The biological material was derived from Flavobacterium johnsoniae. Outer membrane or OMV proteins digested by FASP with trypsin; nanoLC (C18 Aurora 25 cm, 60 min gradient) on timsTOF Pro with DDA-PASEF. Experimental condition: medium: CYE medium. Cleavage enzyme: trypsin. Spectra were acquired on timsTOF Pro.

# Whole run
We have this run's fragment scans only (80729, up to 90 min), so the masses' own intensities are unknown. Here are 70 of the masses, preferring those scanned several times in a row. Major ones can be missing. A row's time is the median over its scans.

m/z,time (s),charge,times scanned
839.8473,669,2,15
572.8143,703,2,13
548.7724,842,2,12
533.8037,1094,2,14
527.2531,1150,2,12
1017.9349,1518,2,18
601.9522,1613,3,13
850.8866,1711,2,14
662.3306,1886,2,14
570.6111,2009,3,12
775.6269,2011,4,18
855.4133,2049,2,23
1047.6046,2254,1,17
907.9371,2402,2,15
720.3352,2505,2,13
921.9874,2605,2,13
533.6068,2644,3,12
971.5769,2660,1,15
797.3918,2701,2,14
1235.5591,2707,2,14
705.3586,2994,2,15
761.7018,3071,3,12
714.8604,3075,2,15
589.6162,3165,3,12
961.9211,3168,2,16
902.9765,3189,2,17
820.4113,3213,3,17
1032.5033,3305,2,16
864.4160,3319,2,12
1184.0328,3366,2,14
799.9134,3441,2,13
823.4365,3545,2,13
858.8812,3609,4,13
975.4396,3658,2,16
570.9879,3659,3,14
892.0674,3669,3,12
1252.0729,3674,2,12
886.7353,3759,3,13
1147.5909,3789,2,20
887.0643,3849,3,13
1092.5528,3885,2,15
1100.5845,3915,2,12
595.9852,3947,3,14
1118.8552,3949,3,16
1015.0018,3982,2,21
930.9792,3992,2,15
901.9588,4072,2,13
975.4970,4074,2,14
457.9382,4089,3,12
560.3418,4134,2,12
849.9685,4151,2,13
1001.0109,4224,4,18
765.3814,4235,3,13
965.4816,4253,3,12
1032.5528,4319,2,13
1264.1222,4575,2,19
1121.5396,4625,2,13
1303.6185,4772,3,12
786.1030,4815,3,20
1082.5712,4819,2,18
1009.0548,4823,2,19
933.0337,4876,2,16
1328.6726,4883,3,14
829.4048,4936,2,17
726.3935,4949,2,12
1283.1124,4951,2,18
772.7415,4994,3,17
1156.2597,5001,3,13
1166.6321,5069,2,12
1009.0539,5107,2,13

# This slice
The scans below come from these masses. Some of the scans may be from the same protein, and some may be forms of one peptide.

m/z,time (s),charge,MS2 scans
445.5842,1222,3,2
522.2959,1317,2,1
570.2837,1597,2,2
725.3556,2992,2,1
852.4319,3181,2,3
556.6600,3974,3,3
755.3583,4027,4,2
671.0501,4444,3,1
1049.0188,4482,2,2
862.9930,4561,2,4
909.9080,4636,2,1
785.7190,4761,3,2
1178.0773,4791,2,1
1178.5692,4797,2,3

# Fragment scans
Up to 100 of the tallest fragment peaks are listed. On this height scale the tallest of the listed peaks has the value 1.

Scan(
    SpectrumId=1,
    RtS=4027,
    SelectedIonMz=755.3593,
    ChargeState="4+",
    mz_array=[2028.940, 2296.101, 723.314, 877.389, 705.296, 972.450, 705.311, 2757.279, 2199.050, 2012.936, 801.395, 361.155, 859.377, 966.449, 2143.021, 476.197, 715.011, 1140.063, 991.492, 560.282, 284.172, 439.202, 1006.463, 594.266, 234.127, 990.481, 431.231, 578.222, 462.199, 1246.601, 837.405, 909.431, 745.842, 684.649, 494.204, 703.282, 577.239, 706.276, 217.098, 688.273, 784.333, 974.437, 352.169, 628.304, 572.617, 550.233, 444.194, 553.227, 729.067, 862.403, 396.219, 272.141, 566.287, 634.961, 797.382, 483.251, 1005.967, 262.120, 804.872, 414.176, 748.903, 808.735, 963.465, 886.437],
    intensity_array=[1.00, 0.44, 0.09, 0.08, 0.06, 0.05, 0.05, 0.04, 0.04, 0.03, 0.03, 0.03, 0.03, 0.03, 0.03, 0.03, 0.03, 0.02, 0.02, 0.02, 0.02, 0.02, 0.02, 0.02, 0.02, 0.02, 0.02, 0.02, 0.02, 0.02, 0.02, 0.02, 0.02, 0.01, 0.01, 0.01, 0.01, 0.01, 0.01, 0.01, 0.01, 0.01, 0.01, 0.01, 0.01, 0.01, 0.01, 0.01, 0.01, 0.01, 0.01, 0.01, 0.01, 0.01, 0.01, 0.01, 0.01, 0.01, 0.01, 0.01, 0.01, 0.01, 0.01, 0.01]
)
Sequences that fit:
#1 NFTMTQPGLPDTNIQDHSGYLQFEHK - fairly confident, 90%
Annotation:
- a2, 234.127
- b2, 262.120
- y2, 284.172
- internal MTQ, 361.155
- internal FEH, 414.176
- internal TMTQ, 462.199
- b4-H2O, 476.197
- b4, 494.204
- y4, 560.282
- y14+++, 572.617
- b5-H2O, 577.239
- b5-NH3, 578.222
- b6-H2O, 705.296
- b6-NH3, 706.276
- b6, 723.314
- y13++, 801.395
- y21+++, 808.735
- b8-H2O, 859.377
- b8, 877.389
- y16++, 966.449
- b9-H2O, 972.450
- b9, 990.481
- y17-H2O++, 1005.967
- y17-NH3++, 1006.463
- y17, 2028.940
- y19, 2199.050
- y20, 2296.101
- y24, 2757.279

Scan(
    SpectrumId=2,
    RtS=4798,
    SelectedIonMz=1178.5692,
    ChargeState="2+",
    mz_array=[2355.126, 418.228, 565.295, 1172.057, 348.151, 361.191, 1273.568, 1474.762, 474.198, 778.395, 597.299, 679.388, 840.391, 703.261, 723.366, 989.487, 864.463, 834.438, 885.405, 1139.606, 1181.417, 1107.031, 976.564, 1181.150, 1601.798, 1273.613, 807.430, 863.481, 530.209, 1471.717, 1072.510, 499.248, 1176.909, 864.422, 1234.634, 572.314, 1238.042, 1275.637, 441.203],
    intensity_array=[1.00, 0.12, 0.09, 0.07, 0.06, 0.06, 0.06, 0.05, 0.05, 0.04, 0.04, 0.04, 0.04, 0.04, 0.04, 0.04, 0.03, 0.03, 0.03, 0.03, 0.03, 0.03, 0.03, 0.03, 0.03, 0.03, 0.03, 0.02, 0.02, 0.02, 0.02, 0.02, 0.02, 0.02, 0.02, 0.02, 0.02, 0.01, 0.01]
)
Sequences that fit:
#1 NVGIWDAESNMYLGQIFVN(+0.98)GK - leaning, 70%
Annotation:
- y4, 418.228
- y5, 565.295
- b8, 885.405
- y10, 1139.606
- y13, 1471.717

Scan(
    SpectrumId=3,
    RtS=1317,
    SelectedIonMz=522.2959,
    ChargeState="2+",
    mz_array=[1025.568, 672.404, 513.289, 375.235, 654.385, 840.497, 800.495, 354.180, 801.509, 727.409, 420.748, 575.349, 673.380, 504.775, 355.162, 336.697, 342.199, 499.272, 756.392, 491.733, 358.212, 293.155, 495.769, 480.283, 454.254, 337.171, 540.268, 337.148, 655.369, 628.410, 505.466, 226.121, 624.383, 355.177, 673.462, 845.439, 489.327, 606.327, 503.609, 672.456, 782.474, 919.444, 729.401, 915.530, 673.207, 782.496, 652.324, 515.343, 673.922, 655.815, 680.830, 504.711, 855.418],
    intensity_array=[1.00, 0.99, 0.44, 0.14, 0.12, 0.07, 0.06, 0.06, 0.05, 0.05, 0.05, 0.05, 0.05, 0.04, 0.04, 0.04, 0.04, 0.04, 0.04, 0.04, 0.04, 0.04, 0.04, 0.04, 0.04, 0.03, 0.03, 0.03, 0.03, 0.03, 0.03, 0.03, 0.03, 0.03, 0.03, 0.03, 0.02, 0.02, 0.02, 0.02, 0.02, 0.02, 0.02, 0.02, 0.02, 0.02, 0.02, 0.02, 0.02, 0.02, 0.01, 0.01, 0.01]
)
Sequences that fit:
#1 QDKPSLSLR - confident, 99%
Annotation:
- b4-H2O++, 226.121
- b3-H2O, 354.180
- b3-NH3, 355.162
- y3-NH3, 358.212
- y3, 375.235
- p-H2O++, 513.289
- y5, 575.349
- b6-NH3, 652.324
- y6-H2O, 654.385
- y6-NH3, 655.369
- y6, 672.404
- b7, 756.392
- y7-H2O, 782.496
- y7, 800.495
- y8, 915.530

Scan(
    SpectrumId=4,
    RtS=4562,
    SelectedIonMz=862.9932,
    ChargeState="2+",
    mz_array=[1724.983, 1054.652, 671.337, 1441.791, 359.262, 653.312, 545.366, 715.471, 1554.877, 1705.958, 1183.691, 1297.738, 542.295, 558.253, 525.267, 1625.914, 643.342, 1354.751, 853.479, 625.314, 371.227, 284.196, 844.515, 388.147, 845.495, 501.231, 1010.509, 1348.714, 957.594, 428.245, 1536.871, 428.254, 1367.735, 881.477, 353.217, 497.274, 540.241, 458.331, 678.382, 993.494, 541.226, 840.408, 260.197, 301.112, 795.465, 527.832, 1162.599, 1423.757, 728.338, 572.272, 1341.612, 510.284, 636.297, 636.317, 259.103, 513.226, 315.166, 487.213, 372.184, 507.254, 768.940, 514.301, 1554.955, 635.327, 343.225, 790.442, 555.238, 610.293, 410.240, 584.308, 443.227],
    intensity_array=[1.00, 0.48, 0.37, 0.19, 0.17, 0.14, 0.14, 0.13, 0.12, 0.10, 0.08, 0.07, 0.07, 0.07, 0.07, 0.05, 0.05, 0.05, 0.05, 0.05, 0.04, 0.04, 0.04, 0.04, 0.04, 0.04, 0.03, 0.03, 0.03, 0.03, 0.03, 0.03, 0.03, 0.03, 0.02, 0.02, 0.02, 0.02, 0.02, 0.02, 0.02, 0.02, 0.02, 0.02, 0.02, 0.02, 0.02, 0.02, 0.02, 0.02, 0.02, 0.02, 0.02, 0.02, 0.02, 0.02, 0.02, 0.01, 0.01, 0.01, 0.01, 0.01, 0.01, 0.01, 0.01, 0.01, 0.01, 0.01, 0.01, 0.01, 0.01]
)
Sequences that fit:
#1 VALSGNEPLEGISVVLK - confident, 99%
Annotation:
- internal SGN, 259.103
- y2, 260.197
- b3, 284.196
- b4-H2O, 353.217
- y3, 359.262
- b4, 371.227
- internal SGNE, 388.147
- b5-H2O, 410.240
- b5, 428.254
- y4, 458.331
- a6, 514.301
- b6-NH3, 525.267
- y10++, 527.832
- b6, 542.295
- y5, 545.366
- a7, 643.342
- b7, 671.337
- y7, 715.471
- y15-H2O++, 768.940
- y8, 844.515
- a9, 853.479
- b9, 881.477
- y9, 957.594
- b10-NH3, 993.494
- b10, 1010.509
- y10, 1054.652
- b12-H2O, 1162.599
- y11, 1183.691
- y12, 1297.738
- b14-H2O, 1348.714
- y13, 1354.751
- y14, 1441.791
- y15-H2O, 1536.871
- y15, 1554.877
- y16, 1625.914
- p, 1724.983

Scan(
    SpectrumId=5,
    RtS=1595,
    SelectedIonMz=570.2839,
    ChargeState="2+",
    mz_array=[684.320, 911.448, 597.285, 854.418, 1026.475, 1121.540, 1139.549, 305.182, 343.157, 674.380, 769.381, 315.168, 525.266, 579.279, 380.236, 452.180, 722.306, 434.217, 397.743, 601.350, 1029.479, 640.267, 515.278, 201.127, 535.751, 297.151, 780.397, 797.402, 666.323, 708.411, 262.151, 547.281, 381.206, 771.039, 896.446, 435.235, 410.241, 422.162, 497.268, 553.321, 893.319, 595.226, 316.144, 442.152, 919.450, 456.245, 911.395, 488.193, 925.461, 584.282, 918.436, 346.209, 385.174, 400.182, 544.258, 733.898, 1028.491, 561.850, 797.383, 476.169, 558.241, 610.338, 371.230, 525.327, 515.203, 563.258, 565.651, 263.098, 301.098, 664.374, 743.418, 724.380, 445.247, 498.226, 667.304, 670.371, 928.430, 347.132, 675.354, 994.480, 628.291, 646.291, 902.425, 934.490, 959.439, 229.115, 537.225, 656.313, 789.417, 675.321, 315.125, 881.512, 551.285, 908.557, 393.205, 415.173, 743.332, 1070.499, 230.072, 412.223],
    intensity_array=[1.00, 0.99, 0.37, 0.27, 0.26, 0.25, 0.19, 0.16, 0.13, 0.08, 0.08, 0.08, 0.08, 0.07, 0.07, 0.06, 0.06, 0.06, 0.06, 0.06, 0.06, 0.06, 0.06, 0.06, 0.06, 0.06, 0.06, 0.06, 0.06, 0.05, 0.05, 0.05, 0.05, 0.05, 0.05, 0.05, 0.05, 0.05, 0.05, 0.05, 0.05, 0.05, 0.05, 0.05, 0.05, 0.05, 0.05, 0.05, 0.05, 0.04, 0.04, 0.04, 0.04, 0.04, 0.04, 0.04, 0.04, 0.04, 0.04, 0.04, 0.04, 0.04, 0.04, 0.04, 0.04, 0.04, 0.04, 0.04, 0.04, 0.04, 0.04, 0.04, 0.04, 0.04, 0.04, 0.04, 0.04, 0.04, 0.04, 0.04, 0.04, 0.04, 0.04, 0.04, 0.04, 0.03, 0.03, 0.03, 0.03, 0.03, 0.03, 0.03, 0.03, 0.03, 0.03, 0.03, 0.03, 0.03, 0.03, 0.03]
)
Sequences that fit:
#1 LDGGLSYETGK - confident, 99%
Annotation:
- a2, 201.127
- b2, 229.115
- y3, 305.182
- a4, 315.168
- b4, 343.157
- y4, 434.217
- b5, 456.245
- b6-H2O, 525.266
- y5-H2O, 579.279
- y5, 597.285
- y6-H2O, 666.323
- y6-NH3, 667.304
- y6, 684.320
- y7, 797.402
- y8, 854.418
- y9, 911.448
- b9-H2O, 918.436
- y10, 1026.475
- p, 1139.549

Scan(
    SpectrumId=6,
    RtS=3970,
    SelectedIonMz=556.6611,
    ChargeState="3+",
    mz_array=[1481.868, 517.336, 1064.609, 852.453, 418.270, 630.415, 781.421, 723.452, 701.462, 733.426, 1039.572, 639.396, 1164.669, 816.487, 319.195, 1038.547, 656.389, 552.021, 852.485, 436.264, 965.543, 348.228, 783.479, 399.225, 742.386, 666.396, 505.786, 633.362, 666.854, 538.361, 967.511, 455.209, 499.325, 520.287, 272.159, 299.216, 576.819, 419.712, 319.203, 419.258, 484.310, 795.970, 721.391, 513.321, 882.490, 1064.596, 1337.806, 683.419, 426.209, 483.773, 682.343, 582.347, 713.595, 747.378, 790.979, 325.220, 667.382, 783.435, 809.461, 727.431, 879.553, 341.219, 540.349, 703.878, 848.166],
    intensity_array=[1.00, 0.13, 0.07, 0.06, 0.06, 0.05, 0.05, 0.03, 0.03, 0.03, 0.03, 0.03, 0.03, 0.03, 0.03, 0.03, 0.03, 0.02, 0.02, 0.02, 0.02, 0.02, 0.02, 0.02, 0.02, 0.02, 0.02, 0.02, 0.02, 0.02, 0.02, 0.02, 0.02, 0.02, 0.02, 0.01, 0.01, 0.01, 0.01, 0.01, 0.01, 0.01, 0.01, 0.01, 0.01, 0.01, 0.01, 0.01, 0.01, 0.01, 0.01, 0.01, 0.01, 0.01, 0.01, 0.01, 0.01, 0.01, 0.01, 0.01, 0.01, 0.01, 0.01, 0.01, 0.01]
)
Sequences that fit:
#1 SVGIRPLEDAIVVTAK - confident, 99%
Annotation:
- internal VTA, 272.159
- y3, 319.195
- internal DAIV, 399.225
- y4, 418.270
- y5-H2O, 499.325
- b5, 513.321
- y5, 517.336
- y6, 630.415
- y12++, 656.389
- b13-H2O++, 666.396
- y7, 701.462
- b7, 723.452
- y15++, 790.979
- y8, 816.487
- b8, 852.485
- b9, 967.511
- b10, 1038.547
- y14, 1481.868

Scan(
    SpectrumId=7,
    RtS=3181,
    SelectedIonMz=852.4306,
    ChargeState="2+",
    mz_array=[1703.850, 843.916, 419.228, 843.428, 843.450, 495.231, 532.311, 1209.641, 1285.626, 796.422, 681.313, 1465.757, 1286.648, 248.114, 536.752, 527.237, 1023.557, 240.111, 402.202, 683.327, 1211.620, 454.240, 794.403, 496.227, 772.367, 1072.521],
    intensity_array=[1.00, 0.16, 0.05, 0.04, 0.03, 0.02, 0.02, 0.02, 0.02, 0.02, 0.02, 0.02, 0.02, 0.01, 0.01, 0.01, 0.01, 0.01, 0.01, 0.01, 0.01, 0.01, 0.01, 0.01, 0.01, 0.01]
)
Sequences that fit:
#1 HTANAWLNYTIQSGK - confident, 99%
Annotation:
- y4-NH3, 402.202
- y4, 419.228
- b5, 495.231
- y5, 532.311
- b6, 681.313
- b7, 794.403
- y7, 796.422
- p-H2O++, 843.428
- p-NH3++, 843.916
- y9, 1023.557
- y10, 1209.641
- b11, 1285.626
- y13, 1465.757
- p, 1703.850

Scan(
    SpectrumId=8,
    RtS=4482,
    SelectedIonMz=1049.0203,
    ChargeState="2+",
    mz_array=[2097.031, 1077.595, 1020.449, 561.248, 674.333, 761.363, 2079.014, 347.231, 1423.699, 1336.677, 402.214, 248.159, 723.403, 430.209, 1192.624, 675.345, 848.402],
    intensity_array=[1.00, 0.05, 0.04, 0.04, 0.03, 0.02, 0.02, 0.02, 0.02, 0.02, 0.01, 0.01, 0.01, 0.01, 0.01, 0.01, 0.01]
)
Sequences that fit:
#1 GPAGFMLSSGDPSGLYNVVTK - confident, 99%
Annotation:
- y2, 248.159
- y3, 347.231
- a5, 402.214
- b5, 430.209
- b6, 561.248
- b7, 674.333
- y6, 723.403
- b8, 761.363
- b9, 848.402
- b11, 1020.449
- y10, 1077.595
- y11, 1192.624
- y13, 1336.677
- y14, 1423.699
- p, 2097.031

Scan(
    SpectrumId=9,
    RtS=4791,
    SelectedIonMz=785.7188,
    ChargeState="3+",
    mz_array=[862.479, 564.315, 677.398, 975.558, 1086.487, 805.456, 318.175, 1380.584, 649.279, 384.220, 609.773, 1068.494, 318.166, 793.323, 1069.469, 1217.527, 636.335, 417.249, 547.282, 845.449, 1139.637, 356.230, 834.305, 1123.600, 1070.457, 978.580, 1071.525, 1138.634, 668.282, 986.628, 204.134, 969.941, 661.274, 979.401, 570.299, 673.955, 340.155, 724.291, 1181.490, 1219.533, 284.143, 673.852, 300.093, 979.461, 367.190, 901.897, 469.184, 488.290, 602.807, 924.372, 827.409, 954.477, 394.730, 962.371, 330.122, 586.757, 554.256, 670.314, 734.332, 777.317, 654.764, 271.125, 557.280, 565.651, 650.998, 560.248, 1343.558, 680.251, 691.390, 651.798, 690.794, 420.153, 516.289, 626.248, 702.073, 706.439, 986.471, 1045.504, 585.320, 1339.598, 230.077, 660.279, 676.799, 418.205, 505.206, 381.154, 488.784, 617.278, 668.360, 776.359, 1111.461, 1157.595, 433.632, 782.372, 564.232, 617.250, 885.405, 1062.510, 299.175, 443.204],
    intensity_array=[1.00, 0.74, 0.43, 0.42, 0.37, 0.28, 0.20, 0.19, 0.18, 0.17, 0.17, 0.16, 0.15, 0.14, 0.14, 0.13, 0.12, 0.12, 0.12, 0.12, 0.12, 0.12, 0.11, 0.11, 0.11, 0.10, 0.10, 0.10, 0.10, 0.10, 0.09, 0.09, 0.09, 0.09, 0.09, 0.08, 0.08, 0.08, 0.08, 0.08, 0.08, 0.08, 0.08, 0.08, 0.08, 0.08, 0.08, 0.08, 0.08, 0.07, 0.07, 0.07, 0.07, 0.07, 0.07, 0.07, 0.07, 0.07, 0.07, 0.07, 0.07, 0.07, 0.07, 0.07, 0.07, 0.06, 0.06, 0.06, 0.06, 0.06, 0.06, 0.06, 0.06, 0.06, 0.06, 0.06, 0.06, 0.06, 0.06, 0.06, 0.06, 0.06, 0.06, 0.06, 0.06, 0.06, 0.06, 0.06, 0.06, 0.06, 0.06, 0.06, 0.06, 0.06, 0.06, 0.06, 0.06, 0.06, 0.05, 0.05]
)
Sequences that fit:
#1 NVGIWDAESNMYLGQIFVNGK - confident, 99%
Annotation:
- y2, 204.134
- y3, 318.175
- a4, 356.230
- b4, 384.220
- y4, 417.249
- y9++, 488.290
- y5-NH3, 547.282
- y5, 564.315
- b5, 570.299
- y6, 677.398
- y7, 805.456
- y15-NH3++, 827.409
- y8-NH3, 845.449
- y8, 862.479
- b8, 885.405
- y9, 975.558
- y17++, 986.471
- y19-H2O++, 1062.510
- b10-H2O, 1068.494
- b10-NH3, 1069.469
- y19++, 1071.525
- b10, 1086.487
- y10, 1138.634
- y10 13C, 1139.637
- b11, 1217.527
- b12, 1380.584

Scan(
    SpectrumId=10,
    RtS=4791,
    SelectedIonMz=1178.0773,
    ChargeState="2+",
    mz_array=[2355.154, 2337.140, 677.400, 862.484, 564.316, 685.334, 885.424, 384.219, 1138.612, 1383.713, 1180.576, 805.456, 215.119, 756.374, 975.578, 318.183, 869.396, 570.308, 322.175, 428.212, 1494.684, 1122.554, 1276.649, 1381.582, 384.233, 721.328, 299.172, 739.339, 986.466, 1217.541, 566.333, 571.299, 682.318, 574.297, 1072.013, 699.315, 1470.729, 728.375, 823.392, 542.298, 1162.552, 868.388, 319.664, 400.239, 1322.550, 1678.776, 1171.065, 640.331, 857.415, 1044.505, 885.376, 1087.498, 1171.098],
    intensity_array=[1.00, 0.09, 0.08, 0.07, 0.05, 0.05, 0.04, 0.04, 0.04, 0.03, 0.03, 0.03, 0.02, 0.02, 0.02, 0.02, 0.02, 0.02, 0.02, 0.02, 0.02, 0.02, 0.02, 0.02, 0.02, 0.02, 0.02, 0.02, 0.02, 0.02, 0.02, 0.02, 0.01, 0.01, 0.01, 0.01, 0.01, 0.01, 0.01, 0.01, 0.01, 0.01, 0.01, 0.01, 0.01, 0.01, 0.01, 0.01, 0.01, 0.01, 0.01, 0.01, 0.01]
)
Same neutral mass as scan 9, in a different charge state and at about the same time. Recurring here: scan 9's y3, y5, y6, y7, y8, y9, y10 and y17++.
Sequences that fit:
#1 NVGIWDAESNMYLGQIFVNGK - confident, 99%
Annotation:
- internal LGQ, 299.172
- y3, 318.183
- b4, 384.219
- y5, 564.316
- b5, 570.308
- y6, 677.400
- b6, 685.334
- a7, 728.375
- b7-NH3, 739.339
- b7, 756.374
- y7, 805.456
- a8, 857.415
- y8, 862.484
- b8-NH3, 868.388
- b8, 885.424
- y9, 975.578
- y17++, 986.466
- y10, 1138.612
- b11, 1217.541
- y12, 1383.713
- y13, 1470.729
- b15, 1678.776
- p, 2355.154

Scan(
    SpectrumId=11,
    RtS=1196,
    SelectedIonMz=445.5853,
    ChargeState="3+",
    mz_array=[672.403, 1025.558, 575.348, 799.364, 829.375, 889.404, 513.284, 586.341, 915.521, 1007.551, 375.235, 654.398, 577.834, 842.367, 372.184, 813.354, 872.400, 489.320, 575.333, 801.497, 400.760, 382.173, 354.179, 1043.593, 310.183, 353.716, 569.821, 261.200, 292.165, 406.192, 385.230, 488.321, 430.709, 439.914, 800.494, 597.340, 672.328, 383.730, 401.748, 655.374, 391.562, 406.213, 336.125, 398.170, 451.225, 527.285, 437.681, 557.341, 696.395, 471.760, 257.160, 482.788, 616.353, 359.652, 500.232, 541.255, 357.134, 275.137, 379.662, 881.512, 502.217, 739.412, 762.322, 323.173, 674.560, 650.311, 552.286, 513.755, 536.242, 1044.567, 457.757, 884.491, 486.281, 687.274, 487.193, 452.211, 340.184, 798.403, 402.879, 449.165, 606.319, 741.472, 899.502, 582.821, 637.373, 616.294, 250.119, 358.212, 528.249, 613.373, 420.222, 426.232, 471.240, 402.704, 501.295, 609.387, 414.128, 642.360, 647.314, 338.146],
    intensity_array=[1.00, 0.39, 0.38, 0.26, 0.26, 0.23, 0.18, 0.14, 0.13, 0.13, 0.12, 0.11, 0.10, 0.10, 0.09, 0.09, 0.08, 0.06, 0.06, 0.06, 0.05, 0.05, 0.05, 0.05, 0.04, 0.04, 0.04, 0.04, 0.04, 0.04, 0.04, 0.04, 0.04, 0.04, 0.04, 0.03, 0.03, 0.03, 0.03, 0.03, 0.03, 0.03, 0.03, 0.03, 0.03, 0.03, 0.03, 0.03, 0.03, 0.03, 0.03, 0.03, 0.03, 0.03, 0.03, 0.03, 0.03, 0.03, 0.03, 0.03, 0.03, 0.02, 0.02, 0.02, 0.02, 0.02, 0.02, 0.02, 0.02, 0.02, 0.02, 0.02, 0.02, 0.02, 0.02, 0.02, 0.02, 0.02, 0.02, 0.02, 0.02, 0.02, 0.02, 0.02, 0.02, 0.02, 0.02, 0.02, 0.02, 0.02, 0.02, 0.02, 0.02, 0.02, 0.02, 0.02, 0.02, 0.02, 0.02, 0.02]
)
Compared with scan 3, this peptide measures about 291.16 Da heavier. Shared peaks include that scan's y3, y5, y6, y7 and y8.
Sequences that fit:
#1 YKQDKPSLSLR - confident, 99%
Annotation:
- internal KQ, 257.160
- b2-NH3, 275.137
- b2, 292.165
- b5-H2O++, 323.173
- y3-NH3, 358.212
- b6-NH3++, 372.184
- y3, 375.235
- b3, 420.222
- p-NH3+++, 439.914
- b8-H2O++, 471.760
- y4, 488.321
- y9-H2O++, 513.284
- y5-H2O, 557.341
- y5, 575.348
- y10-NH3++, 577.834
- y10++, 586.341
- y6-H2O, 654.398
- y6-NH3, 655.374
- y6, 672.403
- y7, 800.494
- y8, 915.521
- y9-H2O, 1025.558
- y9, 1043.593

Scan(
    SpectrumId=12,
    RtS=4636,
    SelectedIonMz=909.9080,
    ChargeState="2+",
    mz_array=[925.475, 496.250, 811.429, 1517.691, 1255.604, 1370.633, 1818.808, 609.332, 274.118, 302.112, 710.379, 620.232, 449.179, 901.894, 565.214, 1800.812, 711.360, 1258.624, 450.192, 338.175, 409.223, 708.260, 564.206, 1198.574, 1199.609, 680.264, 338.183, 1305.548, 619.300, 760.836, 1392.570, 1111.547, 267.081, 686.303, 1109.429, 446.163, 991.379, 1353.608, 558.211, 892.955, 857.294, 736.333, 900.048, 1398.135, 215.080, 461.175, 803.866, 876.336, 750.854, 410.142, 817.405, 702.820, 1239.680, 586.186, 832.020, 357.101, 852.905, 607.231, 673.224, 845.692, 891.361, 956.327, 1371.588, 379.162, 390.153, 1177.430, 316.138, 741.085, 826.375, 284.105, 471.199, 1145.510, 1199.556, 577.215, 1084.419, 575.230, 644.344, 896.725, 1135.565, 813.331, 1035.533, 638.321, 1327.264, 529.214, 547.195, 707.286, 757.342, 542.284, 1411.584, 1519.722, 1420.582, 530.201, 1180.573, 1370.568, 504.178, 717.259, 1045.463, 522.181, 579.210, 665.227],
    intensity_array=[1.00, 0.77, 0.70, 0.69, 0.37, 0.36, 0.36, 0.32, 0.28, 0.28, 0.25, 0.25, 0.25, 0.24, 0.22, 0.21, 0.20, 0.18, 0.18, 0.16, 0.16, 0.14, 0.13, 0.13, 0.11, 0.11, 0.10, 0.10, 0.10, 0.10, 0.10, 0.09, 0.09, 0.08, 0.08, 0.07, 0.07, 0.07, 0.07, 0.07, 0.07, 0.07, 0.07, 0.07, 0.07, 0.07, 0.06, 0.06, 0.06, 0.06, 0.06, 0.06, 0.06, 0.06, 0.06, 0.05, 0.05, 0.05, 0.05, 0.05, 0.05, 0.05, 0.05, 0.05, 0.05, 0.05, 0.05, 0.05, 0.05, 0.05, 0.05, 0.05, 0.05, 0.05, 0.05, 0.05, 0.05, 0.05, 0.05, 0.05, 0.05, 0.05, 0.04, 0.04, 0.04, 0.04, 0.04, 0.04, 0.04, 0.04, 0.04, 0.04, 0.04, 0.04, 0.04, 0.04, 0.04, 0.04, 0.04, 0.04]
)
Sequences that fit:
#1 DWFDGSWNTTLSAYR - confident, 99%
Annotation:
- a2, 274.118
- b2-H2O, 284.105
- b2, 302.112
- y2, 338.183
- y3, 409.223
- internal DGSW, 446.163
- b3, 449.179
- y4, 496.250
- b4, 564.206
- y5, 609.332
- y11-H2O++, 619.300
- a6, 680.264
- b6, 708.260
- y6, 710.379
- y7, 811.429
- b7-H2O, 876.336
- y8, 925.475
- b9, 1109.429
- y9, 1111.547
- y10-H2O, 1180.573
- y10, 1198.574
- y11, 1255.604
- b11-H2O, 1305.548
- y12-NH3, 1353.608
- y12, 1370.633
- b12-H2O, 1392.570
- y13, 1517.691
- p, 1818.808

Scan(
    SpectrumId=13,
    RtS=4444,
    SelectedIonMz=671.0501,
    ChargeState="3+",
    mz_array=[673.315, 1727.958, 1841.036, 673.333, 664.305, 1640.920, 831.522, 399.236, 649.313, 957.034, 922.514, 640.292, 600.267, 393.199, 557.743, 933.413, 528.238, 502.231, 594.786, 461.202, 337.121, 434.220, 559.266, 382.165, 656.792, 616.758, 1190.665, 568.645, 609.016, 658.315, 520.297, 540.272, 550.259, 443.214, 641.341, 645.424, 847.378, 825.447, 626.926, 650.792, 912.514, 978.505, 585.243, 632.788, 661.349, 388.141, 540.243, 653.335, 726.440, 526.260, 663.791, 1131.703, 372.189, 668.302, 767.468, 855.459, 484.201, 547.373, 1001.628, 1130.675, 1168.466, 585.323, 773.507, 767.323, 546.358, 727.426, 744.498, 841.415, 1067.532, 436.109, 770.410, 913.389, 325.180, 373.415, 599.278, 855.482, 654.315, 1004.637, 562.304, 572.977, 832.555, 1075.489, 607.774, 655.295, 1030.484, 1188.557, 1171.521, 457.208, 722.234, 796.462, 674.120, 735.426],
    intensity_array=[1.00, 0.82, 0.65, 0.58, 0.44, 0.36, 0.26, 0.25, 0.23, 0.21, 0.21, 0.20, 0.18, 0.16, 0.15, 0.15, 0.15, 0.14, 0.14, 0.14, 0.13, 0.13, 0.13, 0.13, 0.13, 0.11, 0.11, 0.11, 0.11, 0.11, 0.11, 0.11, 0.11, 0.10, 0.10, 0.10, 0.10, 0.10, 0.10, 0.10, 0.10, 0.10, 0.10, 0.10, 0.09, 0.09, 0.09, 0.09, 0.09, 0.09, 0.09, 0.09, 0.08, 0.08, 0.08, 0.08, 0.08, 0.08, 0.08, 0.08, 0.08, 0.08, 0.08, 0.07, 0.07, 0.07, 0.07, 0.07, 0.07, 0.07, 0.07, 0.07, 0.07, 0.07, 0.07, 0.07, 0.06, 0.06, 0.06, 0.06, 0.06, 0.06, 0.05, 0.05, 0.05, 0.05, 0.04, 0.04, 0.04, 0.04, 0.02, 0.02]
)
Compared with scan 4, this peptide measures about 286.16 Da heavier. Moved by the same mass: scan 4's y2 to 546.358 (y5 here), y3 to 645.424 (y6 here), y4 to 744.498 (y7 here), y5 to 831.522 (y8 here), y7 to 1001.628 (y10 here).
Sequences that fit:
#1 VALSGNEPLEGISVVLKGTK - confident, 99%
Annotation:
- internal LSGN, 372.189
- y5, 546.358
- y6, 645.424
- b7-H2O, 653.335
- b7-NH3, 654.315
- y14++, 735.426
- y7, 744.498
- y8, 831.522
- y17-H2O++, 855.482
- y18-NH3++, 912.514
- y10, 1001.628
- b11, 1067.532
- y11, 1130.675
- y16, 1640.920
- y17, 1727.958
- y18, 1841.036

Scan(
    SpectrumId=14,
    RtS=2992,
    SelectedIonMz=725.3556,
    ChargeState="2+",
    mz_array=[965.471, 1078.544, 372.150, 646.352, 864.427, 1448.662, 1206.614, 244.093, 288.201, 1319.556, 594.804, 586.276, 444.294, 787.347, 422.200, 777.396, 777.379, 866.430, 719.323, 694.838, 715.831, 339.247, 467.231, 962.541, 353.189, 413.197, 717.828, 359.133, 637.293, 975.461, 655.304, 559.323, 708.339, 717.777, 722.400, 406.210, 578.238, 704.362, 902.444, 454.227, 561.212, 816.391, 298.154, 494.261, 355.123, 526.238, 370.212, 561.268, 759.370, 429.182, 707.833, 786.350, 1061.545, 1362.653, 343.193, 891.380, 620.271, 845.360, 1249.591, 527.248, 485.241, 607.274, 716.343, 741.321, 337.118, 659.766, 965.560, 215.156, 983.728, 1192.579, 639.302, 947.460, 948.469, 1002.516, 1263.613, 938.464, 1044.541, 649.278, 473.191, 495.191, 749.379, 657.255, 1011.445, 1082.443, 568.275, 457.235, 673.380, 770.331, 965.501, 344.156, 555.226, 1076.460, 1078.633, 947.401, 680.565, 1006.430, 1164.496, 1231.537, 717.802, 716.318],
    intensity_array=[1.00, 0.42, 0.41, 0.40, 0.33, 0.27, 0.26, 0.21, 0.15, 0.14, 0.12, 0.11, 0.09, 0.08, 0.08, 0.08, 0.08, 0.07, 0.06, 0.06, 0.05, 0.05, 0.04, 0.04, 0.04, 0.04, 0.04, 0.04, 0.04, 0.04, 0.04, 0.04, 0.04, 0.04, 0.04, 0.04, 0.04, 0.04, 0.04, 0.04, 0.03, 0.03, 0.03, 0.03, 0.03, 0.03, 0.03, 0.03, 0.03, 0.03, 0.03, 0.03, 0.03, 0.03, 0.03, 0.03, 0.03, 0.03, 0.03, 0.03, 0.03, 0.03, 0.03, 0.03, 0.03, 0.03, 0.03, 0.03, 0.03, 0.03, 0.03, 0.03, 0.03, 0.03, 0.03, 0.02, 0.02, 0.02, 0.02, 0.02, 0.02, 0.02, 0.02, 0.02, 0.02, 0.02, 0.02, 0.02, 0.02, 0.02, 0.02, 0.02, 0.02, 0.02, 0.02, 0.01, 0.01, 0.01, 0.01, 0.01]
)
Sequences that fit:
#1 DQQITSMSDGVIR - confident, 99%
Annotation:
- b2, 244.093
- y2, 288.201
- a3, 344.156
- b3-NH3, 355.123
- b3, 372.150
- y4, 444.294
- b4-H2O, 467.231
- b4, 485.241
- y5, 559.323
- b5-H2O, 568.275
- b5, 586.276
- y11-H2O++, 594.804
- y6, 646.352
- b6-H2O, 655.304
- p-H2O++, 716.343
- y7-H2O, 759.370
- y7, 777.396
- b7-H2O, 786.350
- y8, 864.427
- b8, 891.380
- y9-H2O, 947.460
- y9-H2O 13C, 948.469
- y9, 965.471
- b9, 1006.430
- y10-NH3, 1061.545
- y10, 1078.544
- y11, 1206.614

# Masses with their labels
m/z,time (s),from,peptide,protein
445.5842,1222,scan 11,YKQDKPSLSLR,TonB-dependent siderophore receptor (A5FEN2)
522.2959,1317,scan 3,QDKPSLSLR,TonB-dependent siderophore receptor (A5FEN2)
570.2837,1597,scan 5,LDGGLSYETGK,TonB-dependent siderophore receptor (A5FEN2)
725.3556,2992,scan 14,DQQITSMSDGVIR,TonB-dependent siderophore receptor (A5FEN2)
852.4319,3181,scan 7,HTANAWLNYTIQSGK,TonB-dependent siderophore receptor (A5FEN2)
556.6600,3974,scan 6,SVGIRPLEDAIVVTAK,TonB-dependent siderophore receptor (A5FEN2)
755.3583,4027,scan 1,NFTMTQPGLPDTNIQDHSGYLQFEHK,TonB-dependent siderophore receptor (A5FEN2)
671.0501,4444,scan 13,VALSGNEPLEGISVVLKGTK,TonB-dependent siderophore receptor (A5FEN2)
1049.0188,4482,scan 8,GPAGFMLSSGDPSGLYNVVTK,TonB-dependent siderophore receptor (A5FEN2)
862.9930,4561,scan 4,VALSGNEPLEGISVVLK,TonB-dependent siderophore receptor (A5FEN2)
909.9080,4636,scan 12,DWFDGSWNTTLSAYR,TonB-dependent siderophore receptor (A5FEN2)
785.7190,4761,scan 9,NVGIWDAESNMYLGQIFVNGK,TonB-dependent siderophore receptor (A5FEN2)
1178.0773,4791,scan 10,NVGIWDAESNMYLGQIFVNGK,TonB-dependent siderophore receptor (A5FEN2)
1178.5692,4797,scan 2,NVGIWDAESNMYLGQIFVN(+0.98)GK (uncertain),"TonB-dependent siderophore receptor (A5FEN2), if the peptide is right"

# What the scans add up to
- Scans 1, 3, 4, 5, 6, 7, 8, 9, 10, 11, 12, 13 and 14: 12 peptides of TonB-dependent siderophore receptor (Fjoh_3320, A5FEN2). These scans cover residues 33-52, 79-94, 120-130, 152-164, 221-241, 349-374, 427-447, 613-627, 703-717 and 751-761 of its 807 residues. Scan 2 may belong here too.